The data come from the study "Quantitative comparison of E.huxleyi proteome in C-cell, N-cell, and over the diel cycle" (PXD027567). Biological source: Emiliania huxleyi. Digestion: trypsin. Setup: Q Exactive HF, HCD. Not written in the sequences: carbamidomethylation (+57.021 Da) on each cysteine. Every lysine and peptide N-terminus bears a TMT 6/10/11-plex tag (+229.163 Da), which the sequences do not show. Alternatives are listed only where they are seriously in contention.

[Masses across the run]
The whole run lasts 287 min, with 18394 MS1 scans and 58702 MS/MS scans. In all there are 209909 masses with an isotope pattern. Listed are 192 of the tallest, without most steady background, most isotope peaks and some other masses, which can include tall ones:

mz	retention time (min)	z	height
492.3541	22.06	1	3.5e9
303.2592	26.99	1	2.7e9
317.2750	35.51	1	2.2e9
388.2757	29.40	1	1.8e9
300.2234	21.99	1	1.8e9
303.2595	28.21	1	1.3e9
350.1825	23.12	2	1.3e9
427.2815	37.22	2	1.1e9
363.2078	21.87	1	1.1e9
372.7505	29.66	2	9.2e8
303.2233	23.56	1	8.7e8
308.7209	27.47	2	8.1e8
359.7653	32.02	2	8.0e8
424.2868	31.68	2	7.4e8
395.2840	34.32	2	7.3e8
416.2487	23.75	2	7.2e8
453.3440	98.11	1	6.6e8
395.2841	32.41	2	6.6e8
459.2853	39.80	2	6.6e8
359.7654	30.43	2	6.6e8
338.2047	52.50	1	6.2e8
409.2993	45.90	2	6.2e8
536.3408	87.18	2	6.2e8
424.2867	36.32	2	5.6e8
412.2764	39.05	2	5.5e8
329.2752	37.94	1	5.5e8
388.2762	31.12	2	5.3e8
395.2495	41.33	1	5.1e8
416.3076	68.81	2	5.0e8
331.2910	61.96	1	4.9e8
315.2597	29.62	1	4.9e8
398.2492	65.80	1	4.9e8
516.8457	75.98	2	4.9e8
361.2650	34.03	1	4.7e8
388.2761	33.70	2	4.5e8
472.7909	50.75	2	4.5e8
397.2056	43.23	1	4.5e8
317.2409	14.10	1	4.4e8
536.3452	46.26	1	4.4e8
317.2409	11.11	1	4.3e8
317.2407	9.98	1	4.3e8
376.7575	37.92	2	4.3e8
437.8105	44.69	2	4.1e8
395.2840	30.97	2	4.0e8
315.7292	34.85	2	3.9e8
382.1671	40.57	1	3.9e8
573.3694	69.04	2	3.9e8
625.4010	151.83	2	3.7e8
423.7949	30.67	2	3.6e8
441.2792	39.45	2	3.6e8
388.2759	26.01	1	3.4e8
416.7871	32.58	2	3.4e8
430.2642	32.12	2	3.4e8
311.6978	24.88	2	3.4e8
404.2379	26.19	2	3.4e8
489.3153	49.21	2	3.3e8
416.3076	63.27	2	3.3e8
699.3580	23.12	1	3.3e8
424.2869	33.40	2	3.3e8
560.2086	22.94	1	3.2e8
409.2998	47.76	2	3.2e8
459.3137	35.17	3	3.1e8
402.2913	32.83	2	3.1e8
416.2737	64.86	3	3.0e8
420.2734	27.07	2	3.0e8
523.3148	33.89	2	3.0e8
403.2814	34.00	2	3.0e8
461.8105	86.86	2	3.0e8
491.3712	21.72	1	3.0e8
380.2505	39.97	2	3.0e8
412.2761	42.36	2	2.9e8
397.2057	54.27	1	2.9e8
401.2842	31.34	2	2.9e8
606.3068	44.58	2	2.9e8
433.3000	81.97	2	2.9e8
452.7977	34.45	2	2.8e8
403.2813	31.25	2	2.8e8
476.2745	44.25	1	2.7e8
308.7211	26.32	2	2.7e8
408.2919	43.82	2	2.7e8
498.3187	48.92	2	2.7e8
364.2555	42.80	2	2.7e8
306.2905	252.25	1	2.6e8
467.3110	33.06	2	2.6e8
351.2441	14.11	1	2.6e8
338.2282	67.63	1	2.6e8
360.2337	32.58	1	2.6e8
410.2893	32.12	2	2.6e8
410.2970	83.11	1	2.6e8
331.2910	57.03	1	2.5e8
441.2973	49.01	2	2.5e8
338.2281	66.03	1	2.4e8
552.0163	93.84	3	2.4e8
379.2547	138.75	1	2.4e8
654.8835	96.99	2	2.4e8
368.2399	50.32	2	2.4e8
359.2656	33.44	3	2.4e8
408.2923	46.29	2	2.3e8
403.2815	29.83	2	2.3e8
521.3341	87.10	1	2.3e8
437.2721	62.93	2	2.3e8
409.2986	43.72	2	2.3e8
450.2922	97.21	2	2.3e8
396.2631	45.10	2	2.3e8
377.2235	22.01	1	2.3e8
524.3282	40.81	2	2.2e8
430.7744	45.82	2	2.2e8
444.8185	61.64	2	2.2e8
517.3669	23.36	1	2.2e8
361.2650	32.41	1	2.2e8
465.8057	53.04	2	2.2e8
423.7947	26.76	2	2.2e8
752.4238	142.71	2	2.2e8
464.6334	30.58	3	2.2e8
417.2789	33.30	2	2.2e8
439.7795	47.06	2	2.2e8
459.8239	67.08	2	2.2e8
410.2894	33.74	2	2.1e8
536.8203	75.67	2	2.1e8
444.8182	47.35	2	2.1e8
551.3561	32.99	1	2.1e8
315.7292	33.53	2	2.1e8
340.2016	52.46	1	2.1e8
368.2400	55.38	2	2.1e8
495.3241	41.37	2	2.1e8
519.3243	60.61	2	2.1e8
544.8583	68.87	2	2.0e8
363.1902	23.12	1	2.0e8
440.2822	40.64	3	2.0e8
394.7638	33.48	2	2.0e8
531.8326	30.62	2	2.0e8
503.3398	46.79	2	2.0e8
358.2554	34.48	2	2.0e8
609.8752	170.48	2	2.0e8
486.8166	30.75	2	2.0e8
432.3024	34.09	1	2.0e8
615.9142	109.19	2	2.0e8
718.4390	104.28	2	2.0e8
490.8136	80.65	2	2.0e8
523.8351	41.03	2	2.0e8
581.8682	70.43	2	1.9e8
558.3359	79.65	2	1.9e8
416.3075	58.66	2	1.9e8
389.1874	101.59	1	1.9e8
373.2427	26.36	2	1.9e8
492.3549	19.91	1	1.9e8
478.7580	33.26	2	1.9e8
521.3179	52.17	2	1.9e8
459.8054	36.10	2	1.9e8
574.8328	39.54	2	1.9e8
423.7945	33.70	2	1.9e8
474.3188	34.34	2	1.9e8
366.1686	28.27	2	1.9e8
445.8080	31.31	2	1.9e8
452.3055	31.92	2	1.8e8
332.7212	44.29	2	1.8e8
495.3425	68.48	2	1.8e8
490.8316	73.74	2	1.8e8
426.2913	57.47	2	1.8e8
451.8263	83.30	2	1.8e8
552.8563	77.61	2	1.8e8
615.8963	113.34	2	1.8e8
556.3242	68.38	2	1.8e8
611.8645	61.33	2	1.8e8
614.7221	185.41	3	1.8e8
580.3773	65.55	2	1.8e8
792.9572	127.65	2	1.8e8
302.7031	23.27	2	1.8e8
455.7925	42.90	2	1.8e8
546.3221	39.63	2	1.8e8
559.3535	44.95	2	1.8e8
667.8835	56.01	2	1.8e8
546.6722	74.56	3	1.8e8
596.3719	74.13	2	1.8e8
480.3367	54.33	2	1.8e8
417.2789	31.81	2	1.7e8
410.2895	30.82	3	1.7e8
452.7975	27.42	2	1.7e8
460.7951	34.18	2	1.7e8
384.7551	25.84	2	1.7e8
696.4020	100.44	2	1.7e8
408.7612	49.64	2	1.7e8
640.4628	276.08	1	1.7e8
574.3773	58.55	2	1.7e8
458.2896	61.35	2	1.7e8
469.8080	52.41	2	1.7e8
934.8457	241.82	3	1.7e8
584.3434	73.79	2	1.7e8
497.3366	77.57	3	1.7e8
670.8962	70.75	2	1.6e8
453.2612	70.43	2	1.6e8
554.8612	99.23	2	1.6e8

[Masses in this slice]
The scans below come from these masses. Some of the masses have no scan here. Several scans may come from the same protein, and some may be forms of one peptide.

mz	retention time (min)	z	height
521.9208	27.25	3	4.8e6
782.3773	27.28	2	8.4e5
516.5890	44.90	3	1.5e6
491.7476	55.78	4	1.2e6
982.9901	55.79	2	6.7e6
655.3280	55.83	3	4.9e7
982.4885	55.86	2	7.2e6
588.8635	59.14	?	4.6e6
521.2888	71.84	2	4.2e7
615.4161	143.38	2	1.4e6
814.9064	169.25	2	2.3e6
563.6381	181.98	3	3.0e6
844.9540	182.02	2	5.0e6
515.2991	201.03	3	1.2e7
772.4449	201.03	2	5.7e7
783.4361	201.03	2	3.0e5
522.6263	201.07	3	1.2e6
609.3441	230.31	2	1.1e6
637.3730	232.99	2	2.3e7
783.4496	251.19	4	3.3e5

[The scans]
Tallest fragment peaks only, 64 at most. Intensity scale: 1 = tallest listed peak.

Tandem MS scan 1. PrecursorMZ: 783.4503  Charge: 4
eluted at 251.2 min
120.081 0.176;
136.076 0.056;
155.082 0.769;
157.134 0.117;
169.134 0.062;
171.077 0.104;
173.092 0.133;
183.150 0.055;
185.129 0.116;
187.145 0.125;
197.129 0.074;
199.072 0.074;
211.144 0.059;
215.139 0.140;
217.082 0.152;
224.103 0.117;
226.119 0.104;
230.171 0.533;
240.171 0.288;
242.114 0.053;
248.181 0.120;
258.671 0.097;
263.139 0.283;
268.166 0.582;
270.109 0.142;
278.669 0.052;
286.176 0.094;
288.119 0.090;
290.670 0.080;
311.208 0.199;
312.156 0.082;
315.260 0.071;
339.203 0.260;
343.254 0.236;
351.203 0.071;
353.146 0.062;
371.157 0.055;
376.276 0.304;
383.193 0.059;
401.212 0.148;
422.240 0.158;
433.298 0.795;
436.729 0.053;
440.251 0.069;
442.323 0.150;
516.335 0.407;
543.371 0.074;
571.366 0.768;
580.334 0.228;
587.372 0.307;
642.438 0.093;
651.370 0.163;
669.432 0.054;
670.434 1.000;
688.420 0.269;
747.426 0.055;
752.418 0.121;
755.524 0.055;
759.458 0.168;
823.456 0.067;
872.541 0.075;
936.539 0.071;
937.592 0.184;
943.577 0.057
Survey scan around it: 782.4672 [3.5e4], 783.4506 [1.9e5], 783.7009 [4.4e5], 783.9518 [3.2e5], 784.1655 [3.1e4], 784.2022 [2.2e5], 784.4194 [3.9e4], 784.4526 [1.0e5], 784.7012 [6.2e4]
Match: LVEVIPGLATSEATLADTLALATAM(ox)GK - fairly confident, 90%
Protein: 3-hydroxybutyryl-CoA dehydrogenase (EHUX00137_LOCUS41938, A0A7S3TPY0)
Ion assignments:
120.081 0.176 none;
136.076 0.056 none;
155.082 0.769 none;
157.134 0.117 none;
169.134 0.062 none;
171.077 0.104 none;
173.092 0.133 none;
183.150 0.055 none;
185.129 0.116 none;
187.145 0.125 none;
197.129 0.074 none;
199.072 0.074 none;
211.144 0.059 none;
215.139 0.140 none;
217.082 0.152 none;
224.103 0.117 none;
226.119 0.104 none;
230.171 0.533 whole tag;
240.171 0.288 none;
242.114 0.053 none;
248.181 0.120 none;
258.671 0.097 y3-CH4SO++;
263.139 0.283 none;
268.166 0.582 int IPG;
270.109 0.142 int SEA-H2O;
278.669 0.052 none;
286.176 0.094 int LAT;
288.119 0.090 int SEA;
290.670 0.080 y3++;
311.208 0.199 none;
312.156 0.082 none;
315.260 0.071 a1;
339.203 0.260 int PGLA;
343.254 0.236 b1;
351.203 0.071 none;
353.146 0.062 none;
371.157 0.055 none;
376.276 0.304 y1;
383.193 0.059 none;
401.212 0.148 none;
422.240 0.158 none;
433.298 0.795 y2;
436.729 0.053 none;
440.251 0.069 int PGLAT;
442.323 0.150 b2;
516.335 0.407 y3-CH4SO;
543.371 0.074 a3;
571.366 0.768 b3;
580.334 0.228 y3;
587.372 0.307 y4-CH4SO;
642.438 0.093 a4;
651.370 0.163 y4;
669.432 0.054 none;
670.434 1.000 b4;
688.420 0.269 y5-CH4SO;
747.426 0.055 none;
752.418 0.121 y5;
755.524 0.055 none;
759.458 0.168 y6-CH4SO;
823.456 0.067 y6;
872.541 0.075 y7-CH4SO;
936.539 0.071 y7;
937.592 0.184 b7;
943.577 0.057 y8-CH4SO

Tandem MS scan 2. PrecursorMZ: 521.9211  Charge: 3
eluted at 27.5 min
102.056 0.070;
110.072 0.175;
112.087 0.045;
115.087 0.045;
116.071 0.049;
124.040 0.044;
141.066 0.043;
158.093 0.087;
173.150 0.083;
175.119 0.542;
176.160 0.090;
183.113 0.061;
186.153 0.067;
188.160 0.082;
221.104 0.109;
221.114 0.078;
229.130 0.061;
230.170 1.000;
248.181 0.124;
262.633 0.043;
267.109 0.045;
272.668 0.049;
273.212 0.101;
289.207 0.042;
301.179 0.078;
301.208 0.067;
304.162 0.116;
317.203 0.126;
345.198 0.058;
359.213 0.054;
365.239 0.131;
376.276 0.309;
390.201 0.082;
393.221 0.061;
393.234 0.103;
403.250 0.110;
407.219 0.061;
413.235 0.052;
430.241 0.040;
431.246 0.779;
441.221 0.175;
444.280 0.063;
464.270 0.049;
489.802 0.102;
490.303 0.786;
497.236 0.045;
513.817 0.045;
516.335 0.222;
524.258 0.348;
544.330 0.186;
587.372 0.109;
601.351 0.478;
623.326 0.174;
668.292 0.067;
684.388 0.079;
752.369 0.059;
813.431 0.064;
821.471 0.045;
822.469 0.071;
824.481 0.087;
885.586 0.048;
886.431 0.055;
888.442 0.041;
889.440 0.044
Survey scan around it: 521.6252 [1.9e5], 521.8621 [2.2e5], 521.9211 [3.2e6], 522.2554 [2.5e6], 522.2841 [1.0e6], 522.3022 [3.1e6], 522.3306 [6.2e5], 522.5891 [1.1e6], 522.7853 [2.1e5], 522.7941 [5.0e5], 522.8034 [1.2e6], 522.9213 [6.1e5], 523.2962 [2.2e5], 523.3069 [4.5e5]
Match: SNLGM(ox)EVM(ox)HER - confident, 99%
Protein: Photosystem II protein D1 (psbA, Q4G3F2)
Ion assignments:
102.056 0.070 immonium E;
110.072 0.175 immonium H;
112.087 0.045 immonium R-NH3;
115.087 0.045 none;
116.071 0.049 none;
124.040 0.044 none;
141.066 0.043 none;
158.093 0.087 y1-NH3;
173.150 0.083 none;
175.119 0.542 y1;
176.160 0.090 none;
183.113 0.061 none;
186.153 0.067 none;
188.160 0.082 none;
221.104 0.109 none;
221.114 0.078 y3++;
229.130 0.061 none;
230.170 1.000 whole tag;
248.181 0.124 none;
262.633 0.043 none;
267.109 0.045 none;
272.668 0.049 none;
273.212 0.101 none;
289.207 0.042 a1;
301.179 0.078 none;
301.208 0.067 none;
304.162 0.116 y2;
317.203 0.126 b1;
345.198 0.058 none;
359.213 0.054 none;
365.239 0.131 none;
376.276 0.309 none;
390.201 0.082 none;
393.221 0.061 none;
393.234 0.103 none;
403.250 0.110 a2;
407.219 0.061 none;
413.235 0.052 b2-H2O;
430.241 0.040 none;
431.246 0.779 b2;
441.221 0.175 y3;
444.280 0.063 none;
464.270 0.049 none;
489.802 0.102 none;
490.303 0.786 none;
497.236 0.045 none;
513.817 0.045 none;
516.335 0.222 a3;
524.258 0.348 y4-CH4SO;
544.330 0.186 b3;
587.372 0.109 none;
601.351 0.478 b4;
623.326 0.174 y5-CH4SO;
668.292 0.067 none;
684.388 0.079 b5-CH4SO;
752.369 0.059 y6-CH4SO;
813.431 0.064 b6-CH4SO;
821.471 0.045 none;
822.469 0.071 none;
824.481 0.087 none;
885.586 0.048 none;
886.431 0.055 none;
888.442 0.041 none;
889.440 0.044 none

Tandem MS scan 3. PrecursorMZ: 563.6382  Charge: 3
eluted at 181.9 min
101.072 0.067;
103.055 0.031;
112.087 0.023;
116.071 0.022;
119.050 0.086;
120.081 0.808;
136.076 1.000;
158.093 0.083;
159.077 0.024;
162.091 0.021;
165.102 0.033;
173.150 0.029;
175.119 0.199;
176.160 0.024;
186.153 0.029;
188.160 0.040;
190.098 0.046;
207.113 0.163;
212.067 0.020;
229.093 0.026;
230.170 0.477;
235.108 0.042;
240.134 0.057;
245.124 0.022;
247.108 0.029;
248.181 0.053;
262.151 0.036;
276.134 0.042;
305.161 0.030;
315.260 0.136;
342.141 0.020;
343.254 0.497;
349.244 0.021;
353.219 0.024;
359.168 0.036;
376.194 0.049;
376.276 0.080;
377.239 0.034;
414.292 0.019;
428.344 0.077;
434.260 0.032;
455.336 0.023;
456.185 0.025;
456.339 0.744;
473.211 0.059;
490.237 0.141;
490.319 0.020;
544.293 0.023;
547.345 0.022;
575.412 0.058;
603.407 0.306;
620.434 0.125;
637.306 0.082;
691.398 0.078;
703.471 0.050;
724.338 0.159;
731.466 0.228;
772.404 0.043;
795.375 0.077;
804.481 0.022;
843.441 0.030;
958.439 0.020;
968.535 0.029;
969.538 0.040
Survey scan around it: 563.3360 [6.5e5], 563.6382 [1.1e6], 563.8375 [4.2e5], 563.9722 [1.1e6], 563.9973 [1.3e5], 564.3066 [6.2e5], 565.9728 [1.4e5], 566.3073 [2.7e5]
Match: LIFQYASFNNSR - confident, 99%
Protein: Photosystem II protein D1 (psbA, Q4G3F2)
Ion assignments:
101.072 0.067 immonium Q;
103.055 0.031 none;
112.087 0.023 immonium R-NH3;
116.071 0.022 none;
119.050 0.086 none;
120.081 0.808 immonium F;
136.076 1.000 immonium Y;
158.093 0.083 y1-NH3;
159.077 0.024 int AS;
162.091 0.021 none;
165.102 0.033 none;
173.150 0.029 none;
175.119 0.199 y1;
176.160 0.024 none;
186.153 0.029 none;
188.160 0.040 none;
190.098 0.046 none;
207.113 0.163 int YA-CO;
212.067 0.020 none;
229.093 0.026 int NN;
230.170 0.477 whole tag;
235.108 0.042 int YA;
240.134 0.057 none;
245.124 0.022 y2-NH3;
247.108 0.029 none;
248.181 0.053 none;
262.151 0.036 y2;
276.134 0.042 int FQ;
305.161 0.030 none;
315.260 0.136 a1;
342.141 0.020 none;
343.254 0.497 b1;
349.244 0.021 none;
353.219 0.024 none;
359.168 0.036 y3-NH3;
376.194 0.049 y3;
376.276 0.080 none;
377.239 0.034 none;
414.292 0.019 none;
428.344 0.077 a2;
434.260 0.032 none;
455.336 0.023 none;
456.185 0.025 none;
456.339 0.744 b2;
473.211 0.059 y4-NH3;
490.237 0.141 y4;
490.319 0.020 none;
544.293 0.023 none;
547.345 0.022 none;
575.412 0.058 a3;
603.407 0.306 b3;
620.434 0.125 none;
637.306 0.082 y5;
691.398 0.078 none;
703.471 0.050 a4;
724.338 0.159 y6;
731.466 0.228 b4;
772.404 0.043 none;
795.375 0.077 y7;
804.481 0.022 none;
843.441 0.030 none;
958.439 0.020 y8;
968.535 0.029 none;
969.538 0.040 none

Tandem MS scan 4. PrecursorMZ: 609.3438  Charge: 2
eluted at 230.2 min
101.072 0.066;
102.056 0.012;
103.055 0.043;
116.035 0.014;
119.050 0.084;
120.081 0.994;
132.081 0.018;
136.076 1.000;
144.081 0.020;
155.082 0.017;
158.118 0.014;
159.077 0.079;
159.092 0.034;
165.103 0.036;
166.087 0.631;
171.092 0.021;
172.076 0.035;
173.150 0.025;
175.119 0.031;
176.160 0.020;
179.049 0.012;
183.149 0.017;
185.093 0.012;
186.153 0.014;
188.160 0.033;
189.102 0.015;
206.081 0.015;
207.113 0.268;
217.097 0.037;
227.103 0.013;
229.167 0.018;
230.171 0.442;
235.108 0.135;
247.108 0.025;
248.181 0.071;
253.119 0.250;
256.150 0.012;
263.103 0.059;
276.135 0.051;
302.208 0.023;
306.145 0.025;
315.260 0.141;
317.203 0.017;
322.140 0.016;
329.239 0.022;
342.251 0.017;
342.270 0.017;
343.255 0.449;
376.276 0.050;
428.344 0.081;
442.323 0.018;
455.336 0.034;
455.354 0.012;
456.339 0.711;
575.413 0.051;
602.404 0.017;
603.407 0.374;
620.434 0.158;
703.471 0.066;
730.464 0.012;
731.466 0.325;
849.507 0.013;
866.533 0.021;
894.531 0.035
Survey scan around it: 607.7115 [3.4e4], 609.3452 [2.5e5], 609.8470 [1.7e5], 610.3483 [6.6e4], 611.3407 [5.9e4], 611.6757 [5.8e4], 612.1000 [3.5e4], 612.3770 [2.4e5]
Against scan 3, this peptide measures about 471.22 Da lighter. The peaks in common include scan 3's b1, b2, b3 and b4. Moved by the same mass: scan 3's y5 to 166.087 (y1 here), y6 to 253.119 (y2 here).
Match: LIFQYASF - confident, 99%
Protein: Photosystem II protein D1 (psbA, Q4G3F2)
Ion assignments:
101.072 0.066 immonium Q;
102.056 0.012 none;
103.055 0.043 none;
116.035 0.014 none;
119.050 0.084 none;
120.081 0.994 immonium F;
132.081 0.018 none;
136.076 1.000 immonium Y;
144.081 0.020 none;
155.082 0.017 none;
158.118 0.014 none;
159.077 0.079 int AS;
159.092 0.034 none;
165.103 0.036 none;
166.087 0.631 y1;
171.092 0.021 none;
172.076 0.035 none;
173.150 0.025 none;
175.119 0.031 none;
176.160 0.020 none;
179.049 0.012 none;
183.149 0.017 none;
185.093 0.012 none;
186.153 0.014 none;
188.160 0.033 none;
189.102 0.015 none;
206.081 0.015 none;
207.113 0.268 none;
217.097 0.037 none;
227.103 0.013 none;
229.167 0.018 none;
230.171 0.442 whole tag;
235.108 0.135 y2-H2O;
247.108 0.025 none;
248.181 0.071 none;
253.119 0.250 y2;
256.150 0.012 none;
263.103 0.059 none;
276.135 0.051 int FQ;
302.208 0.023 none;
306.145 0.025 y3-H2O;
315.260 0.141 a1;
317.203 0.017 none;
322.140 0.016 int YAS;
329.239 0.022 none;
342.251 0.017 none;
342.270 0.017 none;
343.255 0.449 b1;
376.276 0.050 none;
428.344 0.081 a2;
442.323 0.018 none;
455.336 0.034 none;
455.354 0.012 none;
456.339 0.711 b2;
575.413 0.051 a3;
602.404 0.017 none;
603.407 0.374 b3;
620.434 0.158 none;
703.471 0.066 a4;
730.464 0.012 none;
731.466 0.325 b4;
849.507 0.013 none;
866.533 0.021 a5;
894.531 0.035 b5

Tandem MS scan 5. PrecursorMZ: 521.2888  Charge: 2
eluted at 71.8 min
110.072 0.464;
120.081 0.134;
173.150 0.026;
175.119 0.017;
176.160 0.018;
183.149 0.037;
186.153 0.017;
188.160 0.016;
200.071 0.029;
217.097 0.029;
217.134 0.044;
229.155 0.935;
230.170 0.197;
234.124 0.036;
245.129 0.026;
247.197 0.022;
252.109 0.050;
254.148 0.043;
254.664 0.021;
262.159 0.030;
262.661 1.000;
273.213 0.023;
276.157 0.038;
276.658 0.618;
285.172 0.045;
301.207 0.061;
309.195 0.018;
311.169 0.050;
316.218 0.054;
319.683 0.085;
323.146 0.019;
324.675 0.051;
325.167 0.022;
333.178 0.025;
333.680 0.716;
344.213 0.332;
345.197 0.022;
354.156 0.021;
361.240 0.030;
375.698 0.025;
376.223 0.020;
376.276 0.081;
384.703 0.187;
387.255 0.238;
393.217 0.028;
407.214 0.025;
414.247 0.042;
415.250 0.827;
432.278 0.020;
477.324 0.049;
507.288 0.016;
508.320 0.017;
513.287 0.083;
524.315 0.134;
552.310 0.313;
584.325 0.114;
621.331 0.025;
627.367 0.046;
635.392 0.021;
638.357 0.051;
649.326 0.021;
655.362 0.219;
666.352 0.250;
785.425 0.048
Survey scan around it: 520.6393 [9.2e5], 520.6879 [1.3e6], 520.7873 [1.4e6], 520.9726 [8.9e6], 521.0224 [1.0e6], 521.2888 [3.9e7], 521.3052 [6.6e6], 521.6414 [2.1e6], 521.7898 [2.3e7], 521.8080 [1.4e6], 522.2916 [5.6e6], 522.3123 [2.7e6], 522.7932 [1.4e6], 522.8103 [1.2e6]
Match: NAHNFPL - leaning, 80%
Protein: Photosystem II protein D1 (psbA, Q4G3F2), if the peptide is right
Ion assignments:
110.072 0.464 immonium H;
120.081 0.134 immonium F;
173.150 0.026 none;
175.119 0.017 none;
176.160 0.018 none;
183.149 0.037 none;
186.153 0.017 none;
188.160 0.016 none;
200.071 0.029 none;
217.097 0.029 none;
217.134 0.044 int FP-CO;
229.155 0.935 y2;
230.170 0.197 whole tag;
234.124 0.036 none;
245.129 0.026 int FP;
247.197 0.022 none;
252.109 0.050 int HN;
254.148 0.043 none;
254.664 0.021 none;
262.159 0.030 none;
262.661 1.000 none;
273.213 0.023 none;
276.157 0.038 none;
276.658 0.618 none;
285.172 0.045 none;
301.207 0.061 none;
309.195 0.018 none;
311.169 0.050 none;
316.218 0.054 a1;
319.683 0.085 none;
323.146 0.019 int AHN;
324.675 0.051 b4-H2O++;
325.167 0.022 b4-NH3++;
333.178 0.025 none;
333.680 0.716 b4++;
344.213 0.332 b1;
345.197 0.022 none;
354.156 0.021 none;
361.240 0.030 none;
375.698 0.025 none;
376.223 0.020 y3;
376.276 0.081 none;
384.703 0.187 none;
387.255 0.238 a2;
393.217 0.028 none;
407.214 0.025 b5++;
414.247 0.042 none;
415.250 0.827 b2;
432.278 0.020 none;
477.324 0.049 none;
507.288 0.016 none;
508.320 0.017 none;
513.287 0.083 none;
524.315 0.134 a3;
552.310 0.313 b3;
584.325 0.114 none;
621.331 0.025 none;
627.367 0.046 none;
635.392 0.021 none;
638.357 0.051 a4;
649.326 0.021 b4-NH3;
655.362 0.219 none;
666.352 0.250 b4;
785.425 0.048 none

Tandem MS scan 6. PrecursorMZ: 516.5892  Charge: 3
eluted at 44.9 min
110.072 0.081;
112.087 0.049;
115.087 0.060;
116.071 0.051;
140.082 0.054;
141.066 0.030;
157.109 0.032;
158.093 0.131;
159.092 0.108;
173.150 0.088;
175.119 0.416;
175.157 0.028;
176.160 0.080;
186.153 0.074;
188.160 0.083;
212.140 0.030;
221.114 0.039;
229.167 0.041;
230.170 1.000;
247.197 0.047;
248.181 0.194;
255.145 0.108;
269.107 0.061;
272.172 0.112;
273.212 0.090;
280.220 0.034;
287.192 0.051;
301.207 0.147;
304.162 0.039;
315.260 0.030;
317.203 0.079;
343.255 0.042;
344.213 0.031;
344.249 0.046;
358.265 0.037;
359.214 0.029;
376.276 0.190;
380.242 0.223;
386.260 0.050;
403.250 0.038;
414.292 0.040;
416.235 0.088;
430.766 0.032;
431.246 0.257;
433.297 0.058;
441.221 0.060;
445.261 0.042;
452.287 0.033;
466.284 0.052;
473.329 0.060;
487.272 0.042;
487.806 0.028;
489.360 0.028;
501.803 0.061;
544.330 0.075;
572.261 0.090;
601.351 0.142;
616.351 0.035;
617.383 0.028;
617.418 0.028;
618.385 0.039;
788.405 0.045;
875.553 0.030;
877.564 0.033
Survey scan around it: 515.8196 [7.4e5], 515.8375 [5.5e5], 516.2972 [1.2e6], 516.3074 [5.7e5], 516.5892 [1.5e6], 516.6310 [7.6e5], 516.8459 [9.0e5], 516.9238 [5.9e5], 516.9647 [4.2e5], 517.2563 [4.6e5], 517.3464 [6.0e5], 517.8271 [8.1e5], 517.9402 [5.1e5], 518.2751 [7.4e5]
Against scan 2, this peptide measures about 16.00 Da lighter. The peaks in common include scan 2's b1, b2, b3, b4, y1, y2, y3 and y3++.
Match: SNLGM(ox)EVMHER - fairly confident, 95%
Protein: Photosystem II protein D1 (psbA, Q4G3F2)
Ion assignments:
110.072 0.081 immonium H;
112.087 0.049 immonium R-NH3;
115.087 0.060 none;
116.071 0.051 none;
140.082 0.054 none;
141.066 0.030 none;
157.109 0.032 y1-H2O;
158.093 0.131 y1-NH3;
159.092 0.108 none;
173.150 0.088 none;
175.119 0.416 y1;
175.157 0.028 none;
176.160 0.080 none;
186.153 0.074 none;
188.160 0.083 none;
212.140 0.030 none;
221.114 0.039 y3++;
229.167 0.041 none;
230.170 1.000 whole tag;
247.197 0.047 none;
248.181 0.194 none;
255.145 0.108 none;
269.107 0.061 none;
272.172 0.112 none;
273.212 0.090 none;
280.220 0.034 none;
287.192 0.051 none;
301.207 0.147 none;
304.162 0.039 y2;
315.260 0.030 none;
317.203 0.079 b1;
343.255 0.042 none;
344.213 0.031 none;
344.249 0.046 none;
358.265 0.037 none;
359.214 0.029 none;
376.276 0.190 none;
380.242 0.223 none;
386.260 0.050 none;
403.250 0.038 a2;
414.292 0.040 none;
416.235 0.088 none;
430.766 0.032 none;
431.246 0.257 b2;
433.297 0.058 none;
441.221 0.060 y3;
445.261 0.042 none;
452.287 0.033 none;
466.284 0.052 none;
473.329 0.060 none;
487.272 0.042 none;
487.806 0.028 none;
489.360 0.028 none;
501.803 0.061 none;
544.330 0.075 b3;
572.261 0.090 y4;
601.351 0.142 b4;
616.351 0.035 none;
617.383 0.028 none;
617.418 0.028 none;
618.385 0.039 none;
788.405 0.045 none;
875.553 0.030 none;
877.564 0.033 none

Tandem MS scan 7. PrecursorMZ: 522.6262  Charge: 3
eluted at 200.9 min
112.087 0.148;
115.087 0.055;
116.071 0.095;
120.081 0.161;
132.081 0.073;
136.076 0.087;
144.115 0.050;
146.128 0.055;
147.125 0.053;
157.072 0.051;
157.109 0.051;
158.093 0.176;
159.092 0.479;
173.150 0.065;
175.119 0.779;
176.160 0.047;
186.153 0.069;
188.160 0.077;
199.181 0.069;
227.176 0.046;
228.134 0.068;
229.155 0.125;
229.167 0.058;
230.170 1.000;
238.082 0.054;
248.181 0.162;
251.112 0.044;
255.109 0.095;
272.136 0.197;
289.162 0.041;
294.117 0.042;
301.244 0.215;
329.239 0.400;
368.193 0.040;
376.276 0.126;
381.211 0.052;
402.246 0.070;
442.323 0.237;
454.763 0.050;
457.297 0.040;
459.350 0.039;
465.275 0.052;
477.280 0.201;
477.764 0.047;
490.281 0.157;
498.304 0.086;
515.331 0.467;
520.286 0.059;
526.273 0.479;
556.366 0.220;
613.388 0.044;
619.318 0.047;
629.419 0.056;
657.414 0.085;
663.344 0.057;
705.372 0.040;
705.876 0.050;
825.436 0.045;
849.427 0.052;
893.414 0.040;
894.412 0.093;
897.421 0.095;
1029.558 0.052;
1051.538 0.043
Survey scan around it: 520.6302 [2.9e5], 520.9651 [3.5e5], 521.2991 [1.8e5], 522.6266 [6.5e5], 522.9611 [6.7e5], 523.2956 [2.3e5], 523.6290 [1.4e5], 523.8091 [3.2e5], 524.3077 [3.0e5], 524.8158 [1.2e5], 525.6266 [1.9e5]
Match: VINTWADILNR with a sodium ion in place of a proton (+21.982 Da); the site is not settled - fairly confident, 90%
Protein: Photosystem II protein D1 (psbA, Q4G3F2)
Ion assignments:
112.087 0.148 immonium R-NH3;
115.087 0.055 none;
116.071 0.095 none;
120.081 0.161 none;
132.081 0.073 none;
136.076 0.087 none;
144.115 0.050 none;
146.128 0.055 none;
147.125 0.053 none;
157.072 0.051 none;
157.109 0.051 y1-H2O;
158.093 0.176 y1-NH3;
159.092 0.479 immonium W;
173.150 0.065 none;
175.119 0.779 y1;
176.160 0.047 none;
186.153 0.069 none;
188.160 0.077 none;
199.181 0.069 int IL-CO;
227.176 0.046 int IL;
228.134 0.068 int IN;
229.155 0.125 none;
229.167 0.058 none;
230.170 1.000 whole tag;
238.082 0.054 none;
248.181 0.162 none;
251.112 0.044 none;
255.109 0.095 none;
272.136 0.197 y2-NH3;
289.162 0.041 y2;
294.117 0.042 none;
301.244 0.215 a1;
329.239 0.400 b1;
368.193 0.040 none;
376.276 0.126 none;
381.211 0.052 none;
402.246 0.070 y3;
442.323 0.237 b2;
454.763 0.050 none;
457.297 0.040 none;
459.350 0.039 none;
465.275 0.052 none;
477.280 0.201 none;
477.764 0.047 none;
490.281 0.157 none;
498.304 0.086 y4-NH3;
515.331 0.467 y4;
520.286 0.059 none;
526.273 0.479 none;
556.366 0.220 b3;
613.388 0.044 none;
619.318 0.047 y10++;
629.419 0.056 a4;
657.414 0.085 b4;
663.344 0.057 none;
705.372 0.040 y6-H2O;
705.876 0.050 none;
825.436 0.045 none;
849.427 0.052 none;
893.414 0.040 none;
894.412 0.093 none;
897.421 0.095 none;
1029.558 0.052 none;
1051.538 0.043 b7

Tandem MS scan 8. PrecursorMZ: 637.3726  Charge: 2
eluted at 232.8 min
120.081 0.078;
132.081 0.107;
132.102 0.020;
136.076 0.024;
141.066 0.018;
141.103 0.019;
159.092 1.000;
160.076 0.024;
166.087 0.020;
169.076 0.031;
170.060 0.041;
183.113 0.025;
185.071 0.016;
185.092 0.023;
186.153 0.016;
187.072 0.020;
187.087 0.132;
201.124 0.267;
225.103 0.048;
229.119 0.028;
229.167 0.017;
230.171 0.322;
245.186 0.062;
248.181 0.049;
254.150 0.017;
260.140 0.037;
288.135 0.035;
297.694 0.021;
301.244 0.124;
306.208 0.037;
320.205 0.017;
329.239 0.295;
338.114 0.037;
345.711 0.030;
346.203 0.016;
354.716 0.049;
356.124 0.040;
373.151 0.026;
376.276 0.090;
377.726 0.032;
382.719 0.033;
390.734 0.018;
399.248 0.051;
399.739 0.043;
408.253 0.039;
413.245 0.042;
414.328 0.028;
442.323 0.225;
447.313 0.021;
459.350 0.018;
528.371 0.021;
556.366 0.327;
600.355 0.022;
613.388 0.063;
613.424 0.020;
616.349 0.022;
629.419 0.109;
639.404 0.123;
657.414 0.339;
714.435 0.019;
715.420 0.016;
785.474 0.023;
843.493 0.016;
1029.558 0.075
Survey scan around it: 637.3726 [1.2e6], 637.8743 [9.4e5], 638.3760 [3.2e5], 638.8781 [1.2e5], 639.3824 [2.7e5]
Relative to scan 7, this peptide measures about 292.13 Da lighter. Shared peaks include scan 7's b1, b2, b3 and b4.
Match: VINTWADIL - confident, 99%
Protein: Photosystem II protein D1 (psbA, Q4G3F2)
Ion assignments:
120.081 0.078 none;
132.081 0.107 none;
132.102 0.020 y1;
136.076 0.024 none;
141.066 0.018 none;
141.103 0.019 none;
159.092 1.000 immonium W;
160.076 0.024 none;
166.087 0.020 none;
169.076 0.031 none;
170.060 0.041 none;
183.113 0.025 none;
185.071 0.016 none;
185.092 0.023 none;
186.153 0.016 none;
187.072 0.020 int AD;
187.087 0.132 none;
201.124 0.267 int DI-CO;
225.103 0.048 none;
229.119 0.028 int DI;
229.167 0.017 none;
230.171 0.322 whole tag;
245.186 0.062 y2;
248.181 0.049 none;
254.150 0.017 none;
260.140 0.037 int TW-CO;
288.135 0.035 int TW;
297.694 0.021 none;
301.244 0.124 a1;
306.208 0.037 none;
320.205 0.017 none;
329.239 0.295 b1;
338.114 0.037 none;
345.711 0.030 none;
346.203 0.016 none;
354.716 0.049 none;
356.124 0.040 none;
373.151 0.026 int WAD;
376.276 0.090 none;
377.726 0.032 none;
382.719 0.033 none;
390.734 0.018 none;
399.248 0.051 none;
399.739 0.043 none;
408.253 0.039 none;
413.245 0.042 none;
414.328 0.028 a2;
442.323 0.225 b2;
447.313 0.021 none;
459.350 0.018 none;
528.371 0.021 a3;
556.366 0.327 b3;
600.355 0.022 none;
613.388 0.063 none;
613.424 0.020 none;
616.349 0.022 none;
629.419 0.109 a4;
639.404 0.123 b4-H2O;
657.414 0.339 b4;
714.435 0.019 none;
715.420 0.016 none;
785.474 0.023 none;
843.493 0.016 b5;
1029.558 0.075 b7

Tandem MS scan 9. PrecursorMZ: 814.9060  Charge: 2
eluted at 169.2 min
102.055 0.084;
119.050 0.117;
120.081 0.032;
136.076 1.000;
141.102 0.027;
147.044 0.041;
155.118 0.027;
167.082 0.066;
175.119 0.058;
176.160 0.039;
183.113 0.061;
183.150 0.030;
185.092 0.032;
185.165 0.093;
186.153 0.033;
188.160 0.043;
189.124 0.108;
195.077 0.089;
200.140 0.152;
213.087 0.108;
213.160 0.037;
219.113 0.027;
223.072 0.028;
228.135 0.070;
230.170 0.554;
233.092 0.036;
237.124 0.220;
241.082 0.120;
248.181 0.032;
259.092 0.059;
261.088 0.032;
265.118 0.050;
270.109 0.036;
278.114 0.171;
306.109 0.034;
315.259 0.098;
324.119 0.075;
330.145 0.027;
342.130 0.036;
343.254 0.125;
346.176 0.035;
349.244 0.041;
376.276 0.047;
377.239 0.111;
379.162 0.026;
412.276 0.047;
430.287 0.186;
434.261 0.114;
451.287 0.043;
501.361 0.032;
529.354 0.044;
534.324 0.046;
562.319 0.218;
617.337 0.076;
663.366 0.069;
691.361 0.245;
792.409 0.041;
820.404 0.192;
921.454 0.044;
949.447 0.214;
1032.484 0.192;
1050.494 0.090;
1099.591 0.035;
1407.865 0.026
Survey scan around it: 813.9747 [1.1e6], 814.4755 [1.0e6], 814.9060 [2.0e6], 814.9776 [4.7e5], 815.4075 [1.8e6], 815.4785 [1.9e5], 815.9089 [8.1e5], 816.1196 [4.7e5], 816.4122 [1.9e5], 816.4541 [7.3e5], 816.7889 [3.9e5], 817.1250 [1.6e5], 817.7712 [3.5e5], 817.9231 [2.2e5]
Match: FGQEEETYNIVA - confident, 99%
Protein: Photosystem II protein D1 (psbA, Q4G3F2)
Ion assignments:
102.055 0.084 immonium E;
119.050 0.117 none;
120.081 0.032 immonium F;
136.076 1.000 immonium Y;
141.102 0.027 none;
147.044 0.041 none;
155.118 0.027 none;
167.082 0.066 none;
175.119 0.058 none;
176.160 0.039 none;
183.113 0.061 none;
183.150 0.030 none;
185.092 0.032 none;
185.165 0.093 int IV-CO;
186.153 0.033 none;
188.160 0.043 none;
189.124 0.108 y2;
195.077 0.089 none;
200.140 0.152 int NI-CO;
213.087 0.108 none;
213.160 0.037 int IV;
219.113 0.027 none;
223.072 0.028 none;
228.135 0.070 int NI;
230.170 0.554 whole tag;
233.092 0.036 none;
237.124 0.220 int TY-CO;
241.082 0.120 int EE-H2O;
248.181 0.032 none;
259.092 0.059 int EE;
261.088 0.032 none;
265.118 0.050 int TY;
270.109 0.036 none;
278.114 0.171 int YN;
306.109 0.034 none;
315.259 0.098 none;
324.119 0.075 none;
330.145 0.027 none;
342.130 0.036 none;
343.254 0.125 none;
346.176 0.035 none;
349.244 0.041 a1;
376.276 0.047 none;
377.239 0.111 b1;
379.162 0.026 int TYN;
412.276 0.047 none;
430.287 0.186 none;
434.261 0.114 b2;
451.287 0.043 none;
501.361 0.032 none;
529.354 0.044 none;
534.324 0.046 a3;
562.319 0.218 b3;
617.337 0.076 none;
663.366 0.069 a4;
691.361 0.245 b4;
792.409 0.041 a5;
820.404 0.192 b5;
921.454 0.044 a6;
949.447 0.214 b6;
1032.484 0.192 b7-H2O;
1050.494 0.090 b7;
1099.591 0.035 none;
1407.865 0.026 none

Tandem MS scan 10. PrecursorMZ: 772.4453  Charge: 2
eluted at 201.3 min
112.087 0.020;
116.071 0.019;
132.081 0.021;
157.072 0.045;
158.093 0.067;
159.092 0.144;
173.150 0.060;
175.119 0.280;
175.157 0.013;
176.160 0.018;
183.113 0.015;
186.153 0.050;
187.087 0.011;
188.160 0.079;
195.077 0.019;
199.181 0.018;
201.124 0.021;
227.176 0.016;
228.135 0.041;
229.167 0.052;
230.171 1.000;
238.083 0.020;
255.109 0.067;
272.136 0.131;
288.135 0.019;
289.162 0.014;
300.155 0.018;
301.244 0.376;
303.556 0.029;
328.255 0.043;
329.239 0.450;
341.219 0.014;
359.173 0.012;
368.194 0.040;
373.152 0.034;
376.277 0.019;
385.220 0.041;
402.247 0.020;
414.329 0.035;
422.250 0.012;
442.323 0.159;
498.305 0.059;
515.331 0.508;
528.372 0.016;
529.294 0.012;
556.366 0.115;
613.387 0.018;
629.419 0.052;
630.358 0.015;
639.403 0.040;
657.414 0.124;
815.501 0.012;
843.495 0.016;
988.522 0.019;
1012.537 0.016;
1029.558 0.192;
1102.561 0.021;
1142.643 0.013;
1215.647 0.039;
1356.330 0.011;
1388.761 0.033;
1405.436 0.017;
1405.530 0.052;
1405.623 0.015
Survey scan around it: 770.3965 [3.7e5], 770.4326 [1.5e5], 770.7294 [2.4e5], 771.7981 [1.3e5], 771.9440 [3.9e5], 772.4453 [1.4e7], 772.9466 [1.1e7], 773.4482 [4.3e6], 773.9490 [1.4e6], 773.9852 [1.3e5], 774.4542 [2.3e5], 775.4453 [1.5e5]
Relative to scan 7, this peptide measures about 21.98 Da lighter. Shared peaks include that scan's b1, b2, b3, b4, y1, y2, y3 and y4. Shifted by that mass: that scan's b7 to 1029.558.
Match: VINTWADILNR - confident, 99%
Protein: Photosystem II protein D1 (psbA, Q4G3F2)
Ion assignments:
112.087 0.020 immonium R-NH3;
116.071 0.019 none;
132.081 0.021 none;
157.072 0.045 none;
158.093 0.067 y1-NH3;
159.092 0.144 immonium W;
173.150 0.060 none;
175.119 0.280 y1;
175.157 0.013 none;
176.160 0.018 none;
183.113 0.015 none;
186.153 0.050 none;
187.087 0.011 none;
188.160 0.079 none;
195.077 0.019 none;
199.181 0.018 int IL-CO;
201.124 0.021 none;
227.176 0.016 int IL;
228.135 0.041 int IN;
229.167 0.052 none;
230.171 1.000 whole tag;
238.083 0.020 none;
255.109 0.067 none;
272.136 0.131 y2-NH3;
288.135 0.019 int TW;
289.162 0.014 y2;
300.155 0.018 int ADI;
301.244 0.376 a1;
303.556 0.029 none;
328.255 0.043 none;
329.239 0.450 b1;
341.219 0.014 int ILN;
359.173 0.012 int TWA;
368.194 0.040 none;
373.152 0.034 int WAD;
376.277 0.019 none;
385.220 0.041 y3-NH3;
402.247 0.020 y3;
414.329 0.035 a2;
422.250 0.012 none;
442.323 0.159 b2;
498.305 0.059 y4-NH3;
515.331 0.508 y4;
528.372 0.016 a3;
529.294 0.012 none;
556.366 0.115 b3;
613.387 0.018 none;
629.419 0.052 a4;
630.358 0.015 y5;
639.403 0.040 b4-H2O;
657.414 0.124 b4;
815.501 0.012 a5;
843.495 0.016 b5;
988.522 0.019 y8;
1012.537 0.016 b7-NH3;
1029.558 0.192 b7;
1102.561 0.021 y9;
1142.643 0.013 b8;
1215.647 0.039 y10;
1356.330 0.011 none;
1388.761 0.033 none;
1405.436 0.017 none;
1405.530 0.052 none;
1405.623 0.015 none

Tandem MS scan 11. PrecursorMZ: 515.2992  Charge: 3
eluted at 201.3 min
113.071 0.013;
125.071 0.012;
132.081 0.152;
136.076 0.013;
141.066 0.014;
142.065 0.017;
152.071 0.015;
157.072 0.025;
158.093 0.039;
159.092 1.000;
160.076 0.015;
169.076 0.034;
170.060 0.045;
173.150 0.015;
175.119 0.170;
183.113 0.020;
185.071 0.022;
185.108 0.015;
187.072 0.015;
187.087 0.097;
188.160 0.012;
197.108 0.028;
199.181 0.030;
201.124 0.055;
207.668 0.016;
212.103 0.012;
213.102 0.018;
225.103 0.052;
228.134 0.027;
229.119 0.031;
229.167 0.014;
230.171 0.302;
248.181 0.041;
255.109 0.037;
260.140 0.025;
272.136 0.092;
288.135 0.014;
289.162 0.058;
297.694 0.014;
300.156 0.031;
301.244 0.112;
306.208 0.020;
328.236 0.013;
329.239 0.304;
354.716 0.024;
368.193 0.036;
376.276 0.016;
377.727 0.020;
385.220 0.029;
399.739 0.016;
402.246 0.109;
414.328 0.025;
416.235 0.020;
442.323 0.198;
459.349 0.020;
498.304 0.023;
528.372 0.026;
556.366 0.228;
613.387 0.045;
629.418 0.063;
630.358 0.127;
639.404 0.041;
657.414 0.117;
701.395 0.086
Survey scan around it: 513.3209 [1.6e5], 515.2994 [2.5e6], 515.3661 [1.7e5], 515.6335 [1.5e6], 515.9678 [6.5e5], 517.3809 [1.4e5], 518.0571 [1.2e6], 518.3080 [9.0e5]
Same neutral mass as scan 10, at another charge and at about the same time. Recurring here: that scan's b1, b2, b3, b4, y1, y2, y3 and y5.
Match: VINTWADILNR - confident, 99%
Protein: Photosystem II protein D1 (psbA, Q4G3F2)
Ion assignments:
113.071 0.013 none;
125.071 0.012 none;
132.081 0.152 none;
136.076 0.013 none;
141.066 0.014 none;
142.065 0.017 none;
152.071 0.015 none;
157.072 0.025 none;
158.093 0.039 y1-NH3;
159.092 1.000 immonium W;
160.076 0.015 none;
169.076 0.034 none;
170.060 0.045 none;
173.150 0.015 none;
175.119 0.170 y1;
183.113 0.020 none;
185.071 0.022 none;
185.108 0.015 none;
187.072 0.015 int AD;
187.087 0.097 none;
188.160 0.012 none;
197.108 0.028 none;
199.181 0.030 none;
201.124 0.055 int DI-CO;
207.668 0.016 none;
212.103 0.012 none;
213.102 0.018 none;
225.103 0.052 none;
228.134 0.027 int IN;
229.119 0.031 int DI;
229.167 0.014 none;
230.171 0.302 whole tag;
248.181 0.041 none;
255.109 0.037 none;
260.140 0.025 int TW-CO;
272.136 0.092 y2-NH3;
288.135 0.014 int TW;
289.162 0.058 y2;
297.694 0.014 none;
300.156 0.031 int ADI;
301.244 0.112 a1;
306.208 0.020 none;
328.236 0.013 none;
329.239 0.304 b1;
354.716 0.024 none;
368.193 0.036 y9+++;
376.276 0.016 none;
377.727 0.020 none;
385.220 0.029 y3-NH3;
399.739 0.016 none;
402.246 0.109 y3;
414.328 0.025 a2;
416.235 0.020 none;
442.323 0.198 b2;
459.349 0.020 none;
498.304 0.023 y4-NH3;
528.372 0.026 a3;
556.366 0.228 b3;
613.387 0.045 none;
629.418 0.063 a4;
630.358 0.127 y5;
639.404 0.041 b4-H2O;
657.414 0.117 b4;
701.395 0.086 y6

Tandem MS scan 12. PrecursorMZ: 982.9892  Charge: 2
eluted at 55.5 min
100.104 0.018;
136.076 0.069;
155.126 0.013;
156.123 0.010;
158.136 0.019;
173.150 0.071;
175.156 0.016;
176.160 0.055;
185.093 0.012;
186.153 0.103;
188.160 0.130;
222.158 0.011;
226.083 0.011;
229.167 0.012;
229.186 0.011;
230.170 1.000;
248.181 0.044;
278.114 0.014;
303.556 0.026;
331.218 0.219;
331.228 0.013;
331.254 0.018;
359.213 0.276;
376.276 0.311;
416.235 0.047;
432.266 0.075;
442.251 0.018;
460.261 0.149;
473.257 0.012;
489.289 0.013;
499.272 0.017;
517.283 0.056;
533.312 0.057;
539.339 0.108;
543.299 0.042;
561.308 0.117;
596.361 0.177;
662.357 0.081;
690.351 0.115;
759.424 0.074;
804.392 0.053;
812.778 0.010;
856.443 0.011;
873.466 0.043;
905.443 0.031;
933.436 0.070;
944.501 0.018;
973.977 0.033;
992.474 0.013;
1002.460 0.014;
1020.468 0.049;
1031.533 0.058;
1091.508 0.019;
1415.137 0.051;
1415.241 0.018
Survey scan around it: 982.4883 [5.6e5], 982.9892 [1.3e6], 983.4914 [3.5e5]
Match: ETTENESANYGYK selected as M+1 - confident, 99%
Protein: Photosystem II protein D1 (psbA, Q4G3F2)
Ion assignments:
100.104 0.018 none;
136.076 0.069 immonium Y;
155.126 0.013 none;
156.123 0.010 none;
158.136 0.019 none;
173.150 0.071 none;
175.156 0.016 none;
176.160 0.055 none;
185.093 0.012 none;
186.153 0.103 none;
188.160 0.130 none;
222.158 0.011 none;
226.083 0.011 none;
229.167 0.012 none;
229.186 0.011 none;
230.170 1.000 whole tag;
248.181 0.044 none;
278.114 0.014 int NY;
303.556 0.026 none;
331.218 0.219 a1;
331.228 0.013 none;
331.254 0.018 none;
359.213 0.276 b1;
376.276 0.311 y1;
416.235 0.047 none;
432.266 0.075 a2;
442.251 0.018 b2-H2O;
460.261 0.149 b2;
473.257 0.012 none;
489.289 0.013 none;
499.272 0.017 none;
517.283 0.056 none;
533.312 0.057 a3;
539.339 0.108 y2;
543.299 0.042 b3-H2O;
561.308 0.117 b3;
596.361 0.177 y3;
662.357 0.081 a4;
690.351 0.115 b4;
759.424 0.074 y4;
804.392 0.053 b5;
812.778 0.010 none;
856.443 0.011 y5-NH3;
873.466 0.043 y5;
905.443 0.031 a6;
933.436 0.070 b6;
944.501 0.018 y6;
973.977 0.033 precursor-NH3++;
992.474 0.013 a7;
1002.460 0.014 b7-H2O;
1020.468 0.049 b7;
1031.533 0.058 y7;
1091.508 0.019 b8;
1415.137 0.051 none;
1415.241 0.018 none

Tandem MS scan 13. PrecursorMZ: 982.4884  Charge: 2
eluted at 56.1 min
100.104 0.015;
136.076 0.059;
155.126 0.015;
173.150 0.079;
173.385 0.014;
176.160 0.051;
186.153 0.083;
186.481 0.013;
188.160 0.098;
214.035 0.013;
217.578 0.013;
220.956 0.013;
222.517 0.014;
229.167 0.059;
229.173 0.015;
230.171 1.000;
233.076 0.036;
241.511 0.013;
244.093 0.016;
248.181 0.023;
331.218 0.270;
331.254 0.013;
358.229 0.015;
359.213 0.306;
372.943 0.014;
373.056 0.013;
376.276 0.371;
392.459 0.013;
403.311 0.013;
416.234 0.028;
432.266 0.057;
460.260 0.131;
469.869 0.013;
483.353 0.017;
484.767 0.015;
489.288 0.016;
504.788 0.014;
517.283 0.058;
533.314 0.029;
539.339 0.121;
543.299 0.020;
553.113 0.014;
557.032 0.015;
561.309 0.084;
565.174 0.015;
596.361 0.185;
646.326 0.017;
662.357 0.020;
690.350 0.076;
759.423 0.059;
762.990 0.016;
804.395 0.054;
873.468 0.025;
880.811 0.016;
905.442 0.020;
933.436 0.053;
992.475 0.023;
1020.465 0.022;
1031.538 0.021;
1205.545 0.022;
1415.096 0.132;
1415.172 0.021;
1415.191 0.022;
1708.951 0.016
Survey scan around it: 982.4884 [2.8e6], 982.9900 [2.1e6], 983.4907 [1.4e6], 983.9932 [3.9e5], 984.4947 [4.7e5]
Match: ETTENESANYGYK - confident, 99%
Protein: Photosystem II protein D1 (psbA, Q4G3F2)
Ion assignments:
100.104 0.015 none;
136.076 0.059 immonium Y;
155.126 0.015 none;
173.150 0.079 none;
173.385 0.014 none;
176.160 0.051 none;
186.153 0.083 none;
186.481 0.013 none;
188.160 0.098 none;
214.035 0.013 none;
217.578 0.013 none;
220.956 0.013 none;
222.517 0.014 none;
229.167 0.059 none;
229.173 0.015 none;
230.171 1.000 whole tag;
233.076 0.036 none;
241.511 0.013 none;
244.093 0.016 int EN;
248.181 0.023 none;
331.218 0.270 a1;
331.254 0.013 none;
358.229 0.015 none;
359.213 0.306 b1;
372.943 0.014 none;
373.056 0.013 none;
376.276 0.371 y1;
392.459 0.013 none;
403.311 0.013 none;
416.234 0.028 none;
432.266 0.057 a2;
460.260 0.131 b2;
469.869 0.013 none;
483.353 0.017 none;
484.767 0.015 none;
489.288 0.016 none;
504.788 0.014 none;
517.283 0.058 none;
533.314 0.029 a3;
539.339 0.121 y2;
543.299 0.020 b3-H2O;
553.113 0.014 none;
557.032 0.015 none;
561.309 0.084 b3;
565.174 0.015 none;
596.361 0.185 y3;
646.326 0.017 none;
662.357 0.020 a4;
690.350 0.076 b4;
759.423 0.059 y4;
762.990 0.016 none;
804.395 0.054 b5;
873.468 0.025 y5;
880.811 0.016 none;
905.442 0.020 a6;
933.436 0.053 b6;
992.475 0.023 a7;
1020.465 0.022 b7;
1031.538 0.021 y7;
1205.545 0.022 b9;
1415.096 0.132 none;
1415.172 0.021 none;
1415.191 0.022 none;
1708.951 0.016 none

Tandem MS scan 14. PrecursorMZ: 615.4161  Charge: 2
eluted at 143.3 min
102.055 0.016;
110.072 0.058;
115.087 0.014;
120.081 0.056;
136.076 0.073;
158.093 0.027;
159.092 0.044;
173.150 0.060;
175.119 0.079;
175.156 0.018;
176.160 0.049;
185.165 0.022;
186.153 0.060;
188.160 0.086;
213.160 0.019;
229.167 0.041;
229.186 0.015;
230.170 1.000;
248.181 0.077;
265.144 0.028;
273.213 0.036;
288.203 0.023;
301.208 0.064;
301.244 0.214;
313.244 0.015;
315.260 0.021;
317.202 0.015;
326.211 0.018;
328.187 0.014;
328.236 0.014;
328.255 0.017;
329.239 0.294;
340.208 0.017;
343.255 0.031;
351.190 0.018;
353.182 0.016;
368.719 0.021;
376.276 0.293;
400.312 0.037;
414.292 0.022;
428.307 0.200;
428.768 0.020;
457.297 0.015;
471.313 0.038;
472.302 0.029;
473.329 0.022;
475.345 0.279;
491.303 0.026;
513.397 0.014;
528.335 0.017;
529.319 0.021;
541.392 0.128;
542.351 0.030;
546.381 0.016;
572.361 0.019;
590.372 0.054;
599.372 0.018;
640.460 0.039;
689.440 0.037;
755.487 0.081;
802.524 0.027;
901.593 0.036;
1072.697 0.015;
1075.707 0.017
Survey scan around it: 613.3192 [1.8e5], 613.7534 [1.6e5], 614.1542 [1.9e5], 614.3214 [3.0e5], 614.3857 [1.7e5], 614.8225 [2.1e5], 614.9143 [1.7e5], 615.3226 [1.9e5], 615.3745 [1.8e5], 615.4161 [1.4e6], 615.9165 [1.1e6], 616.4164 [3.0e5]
Match: VVLVDVK - fairly confident, 95%
Protein: 3-hydroxybutyryl-CoA dehydrogenase (EHUX00137_LOCUS41938, A0A7S3TPY0)
Ion assignments:
102.055 0.016 none;
110.072 0.058 none;
115.087 0.014 none;
120.081 0.056 none;
136.076 0.073 none;
158.093 0.027 none;
159.092 0.044 none;
173.150 0.060 none;
175.119 0.079 none;
175.156 0.018 none;
176.160 0.049 none;
185.165 0.022 int VL-CO;
186.153 0.060 none;
188.160 0.086 none;
213.160 0.019 int VL;
229.167 0.041 none;
229.186 0.015 none;
230.170 1.000 whole tag;
248.181 0.077 none;
265.144 0.028 none;
273.213 0.036 none;
288.203 0.023 none;
301.208 0.064 none;
301.244 0.214 a1;
313.244 0.015 none;
315.260 0.021 none;
317.202 0.015 none;
326.211 0.018 none;
328.187 0.014 int LVD;
328.236 0.014 none;
328.255 0.017 none;
329.239 0.294 b1;
340.208 0.017 none;
343.255 0.031 none;
351.190 0.018 none;
353.182 0.016 none;
368.719 0.021 none;
376.276 0.293 y1;
400.312 0.037 a2;
414.292 0.022 none;
428.307 0.200 b2;
428.768 0.020 none;
457.297 0.015 none;
471.313 0.038 none;
472.302 0.029 none;
473.329 0.022 none;
475.345 0.279 y2;
491.303 0.026 none;
513.397 0.014 a3;
528.335 0.017 none;
529.319 0.021 none;
541.392 0.128 b3;
542.351 0.030 none;
546.381 0.016 none;
572.361 0.019 y3-H2O;
590.372 0.054 y3;
599.372 0.018 none;
640.460 0.039 b4;
689.440 0.037 y4;
755.487 0.081 b5;
802.524 0.027 y5;
901.593 0.036 y6;
1072.697 0.015 none;
1075.707 0.017 none

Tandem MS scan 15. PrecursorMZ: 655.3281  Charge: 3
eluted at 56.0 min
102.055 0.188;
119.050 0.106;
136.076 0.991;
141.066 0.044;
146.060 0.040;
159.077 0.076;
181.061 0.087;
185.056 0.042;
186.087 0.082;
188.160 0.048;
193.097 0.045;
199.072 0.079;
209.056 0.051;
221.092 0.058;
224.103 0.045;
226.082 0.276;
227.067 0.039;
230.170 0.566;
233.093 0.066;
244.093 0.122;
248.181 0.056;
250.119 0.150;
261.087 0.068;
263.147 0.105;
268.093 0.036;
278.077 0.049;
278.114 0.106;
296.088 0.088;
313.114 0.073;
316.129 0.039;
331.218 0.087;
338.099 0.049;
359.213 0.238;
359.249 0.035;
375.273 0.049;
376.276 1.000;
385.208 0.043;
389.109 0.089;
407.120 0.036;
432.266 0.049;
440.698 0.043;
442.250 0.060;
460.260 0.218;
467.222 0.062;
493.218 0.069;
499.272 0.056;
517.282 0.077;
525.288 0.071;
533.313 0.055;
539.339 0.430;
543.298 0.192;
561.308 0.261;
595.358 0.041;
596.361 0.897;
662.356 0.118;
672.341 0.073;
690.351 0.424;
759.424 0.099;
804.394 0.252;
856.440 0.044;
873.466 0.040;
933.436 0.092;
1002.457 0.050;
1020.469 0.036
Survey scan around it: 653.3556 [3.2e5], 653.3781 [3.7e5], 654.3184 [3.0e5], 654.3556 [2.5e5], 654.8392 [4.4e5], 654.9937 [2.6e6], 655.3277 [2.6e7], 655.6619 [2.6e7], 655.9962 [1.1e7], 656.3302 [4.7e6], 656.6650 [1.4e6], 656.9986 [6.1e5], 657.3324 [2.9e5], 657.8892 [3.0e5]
The same neutral mass as scan 13, in a different charge state and at about the same time. The peaks in common include scan 13's b5, b6, b7, y1, y2, y3, y4 and y5.
Match: ETTENESANYGYK - confident, 99%
Protein: Photosystem II protein D1 (psbA, Q4G3F2)
Ion assignments:
102.055 0.188 immonium E;
119.050 0.106 none;
136.076 0.991 immonium Y;
141.066 0.044 int SA-H2O;
146.060 0.040 none;
159.077 0.076 int SA;
181.061 0.087 none;
185.056 0.042 none;
186.087 0.082 int AN;
188.160 0.048 none;
193.097 0.045 int YG-CO;
199.072 0.079 none;
209.056 0.051 none;
221.092 0.058 int YG;
224.103 0.045 none;
226.082 0.276 int EN-H2O;
227.067 0.039 none;
230.170 0.566 whole tag;
233.093 0.066 none;
244.093 0.122 int EN;
248.181 0.056 none;
250.119 0.150 int NY-CO;
261.087 0.068 none;
263.147 0.105 none;
268.093 0.036 none;
278.077 0.049 none;
278.114 0.106 int NY;
296.088 0.088 none;
313.114 0.073 none;
316.129 0.039 none;
331.218 0.087 a1;
338.099 0.049 none;
359.213 0.238 b1;
359.249 0.035 y1-NH3;
375.273 0.049 none;
376.276 1.000 y1;
385.208 0.043 none;
389.109 0.089 none;
407.120 0.036 none;
432.266 0.049 a2;
440.698 0.043 none;
442.250 0.060 b2-H2O;
460.260 0.218 b2;
467.222 0.062 none;
493.218 0.069 none;
499.272 0.056 none;
517.282 0.077 none;
525.288 0.071 none;
533.313 0.055 a3;
539.339 0.430 y2;
543.298 0.192 b3-H2O;
561.308 0.261 b3;
595.358 0.041 none;
596.361 0.897 y3;
662.356 0.118 a4;
672.341 0.073 b4-H2O;
690.351 0.424 b4;
759.424 0.099 y4;
804.394 0.252 b5;
856.440 0.044 y5-NH3;
873.466 0.040 y5;
933.436 0.092 b6;
1002.457 0.050 b7-H2O;
1020.469 0.036 b7

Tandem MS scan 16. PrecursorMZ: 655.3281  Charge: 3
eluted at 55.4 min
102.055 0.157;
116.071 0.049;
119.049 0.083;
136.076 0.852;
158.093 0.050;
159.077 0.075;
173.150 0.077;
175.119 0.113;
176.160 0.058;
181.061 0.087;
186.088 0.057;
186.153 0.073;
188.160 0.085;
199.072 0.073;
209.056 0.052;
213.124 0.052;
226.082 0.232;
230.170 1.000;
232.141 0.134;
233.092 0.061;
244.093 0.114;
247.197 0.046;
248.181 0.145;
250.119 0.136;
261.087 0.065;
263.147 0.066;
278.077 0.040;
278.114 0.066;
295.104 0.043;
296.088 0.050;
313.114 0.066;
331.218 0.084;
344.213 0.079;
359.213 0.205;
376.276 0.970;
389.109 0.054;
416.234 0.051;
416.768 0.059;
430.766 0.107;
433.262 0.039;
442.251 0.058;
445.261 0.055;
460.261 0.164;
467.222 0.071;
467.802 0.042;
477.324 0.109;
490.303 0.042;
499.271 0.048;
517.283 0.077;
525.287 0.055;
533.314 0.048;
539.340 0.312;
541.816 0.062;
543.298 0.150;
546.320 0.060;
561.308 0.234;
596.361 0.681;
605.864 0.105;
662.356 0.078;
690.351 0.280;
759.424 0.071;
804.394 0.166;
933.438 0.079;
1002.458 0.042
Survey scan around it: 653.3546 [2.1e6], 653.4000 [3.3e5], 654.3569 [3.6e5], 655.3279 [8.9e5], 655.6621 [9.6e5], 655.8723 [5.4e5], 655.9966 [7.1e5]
The same precursor as scan 15. Shared peaks include that scan's b3, b4, b5, b6, y1, y2, y3 and y4.
Match: ETTENESANYGYK - confident, 99%
Protein: Photosystem II protein D1 (psbA, Q4G3F2)
Ion assignments:
102.055 0.157 immonium E;
116.071 0.049 none;
119.049 0.083 none;
136.076 0.852 immonium Y;
158.093 0.050 int AN-CO;
159.077 0.075 int SA;
173.150 0.077 none;
175.119 0.113 none;
176.160 0.058 none;
181.061 0.087 none;
186.088 0.057 int AN;
186.153 0.073 none;
188.160 0.085 none;
199.072 0.073 none;
209.056 0.052 none;
213.124 0.052 none;
226.082 0.232 int EN-H2O;
230.170 1.000 whole tag;
232.141 0.134 none;
233.092 0.061 none;
244.093 0.114 int EN;
247.197 0.046 none;
248.181 0.145 none;
250.119 0.136 int NY-CO;
261.087 0.065 none;
263.147 0.066 none;
278.077 0.040 none;
278.114 0.066 int NY;
295.104 0.043 none;
296.088 0.050 none;
313.114 0.066 none;
331.218 0.084 a1;
344.213 0.079 none;
359.213 0.205 b1;
376.276 0.970 y1;
389.109 0.054 none;
416.234 0.051 none;
416.768 0.059 none;
430.766 0.107 none;
433.262 0.039 none;
442.251 0.058 b2-H2O;
445.261 0.055 none;
460.261 0.164 b2;
467.222 0.071 none;
467.802 0.042 none;
477.324 0.109 none;
490.303 0.042 none;
499.271 0.048 none;
517.283 0.077 none;
525.287 0.055 none;
533.314 0.048 a3;
539.340 0.312 y2;
541.816 0.062 none;
543.298 0.150 b3-H2O;
546.320 0.060 none;
561.308 0.234 b3;
596.361 0.681 y3;
605.864 0.105 none;
662.356 0.078 a4;
690.351 0.280 b4;
759.424 0.071 y4;
804.394 0.166 b5;
933.438 0.079 b6;
1002.458 0.042 b7-H2O

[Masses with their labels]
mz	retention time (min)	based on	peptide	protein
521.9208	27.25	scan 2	SNLGM(ox)EVM(ox)HER	psbA
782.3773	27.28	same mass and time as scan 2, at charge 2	SNLGM(ox)EVM(ox)HER	psbA
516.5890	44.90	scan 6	SNLGM(ox)EVMHER	psbA
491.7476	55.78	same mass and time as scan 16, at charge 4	ETTENESANYGYK	psbA
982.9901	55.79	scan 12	ETTENESANYGYK selected as M+1	psbA
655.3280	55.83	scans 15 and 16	ETTENESANYGYK	psbA
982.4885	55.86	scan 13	ETTENESANYGYK	psbA
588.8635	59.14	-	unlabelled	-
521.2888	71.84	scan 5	NAHNFPL (uncertain)	psbA, if the peptide is right
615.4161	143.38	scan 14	VVLVDVK	3-hydroxybutyryl-CoA dehydrogenase (A0A7S3TPY0)
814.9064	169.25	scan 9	FGQEEETYNIVA	psbA
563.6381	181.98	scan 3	LIFQYASFNNSR	psbA
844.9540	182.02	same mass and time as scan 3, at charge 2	LIFQYASFNNSR	psbA
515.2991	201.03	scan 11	VINTWADILNR	psbA
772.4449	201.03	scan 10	VINTWADILNR	psbA
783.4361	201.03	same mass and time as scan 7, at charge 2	VINTWADILNR, carrying a sodium ion in place of a proton (+21.982 Da) at an undetermined site	psbA
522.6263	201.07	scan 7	VINTWADILNR, carrying a sodium ion in place of a proton (+21.982 Da) at an undetermined site	psbA
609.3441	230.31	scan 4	LIFQYASF	psbA
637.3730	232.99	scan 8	VINTWADIL	psbA
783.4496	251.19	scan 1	LVEVIPGLATSEATLADTLALATAM(ox)GK	3-hydroxybutyryl-CoA dehydrogenase (A0A7S3TPY0)

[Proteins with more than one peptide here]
- Scans 1 and 14: 2 peptides of 3-hydroxybutyryl-CoA dehydrogenase (EHUX00137_LOCUS41938, A0A7S3TPY0). These scans cover residues 75-81 and 196-222 of its 330 residues.
- Scans 2, 3, 4, 6, 7, 8, 9, 10, 11, 12, 13, 15 and 16: 7 peptides of Photosystem II protein D1 (psbA, Q4G3F2). These scans cover residues 226-250, 258-269 and 313-334 of its 360 residues. Scan 5 may belong here too.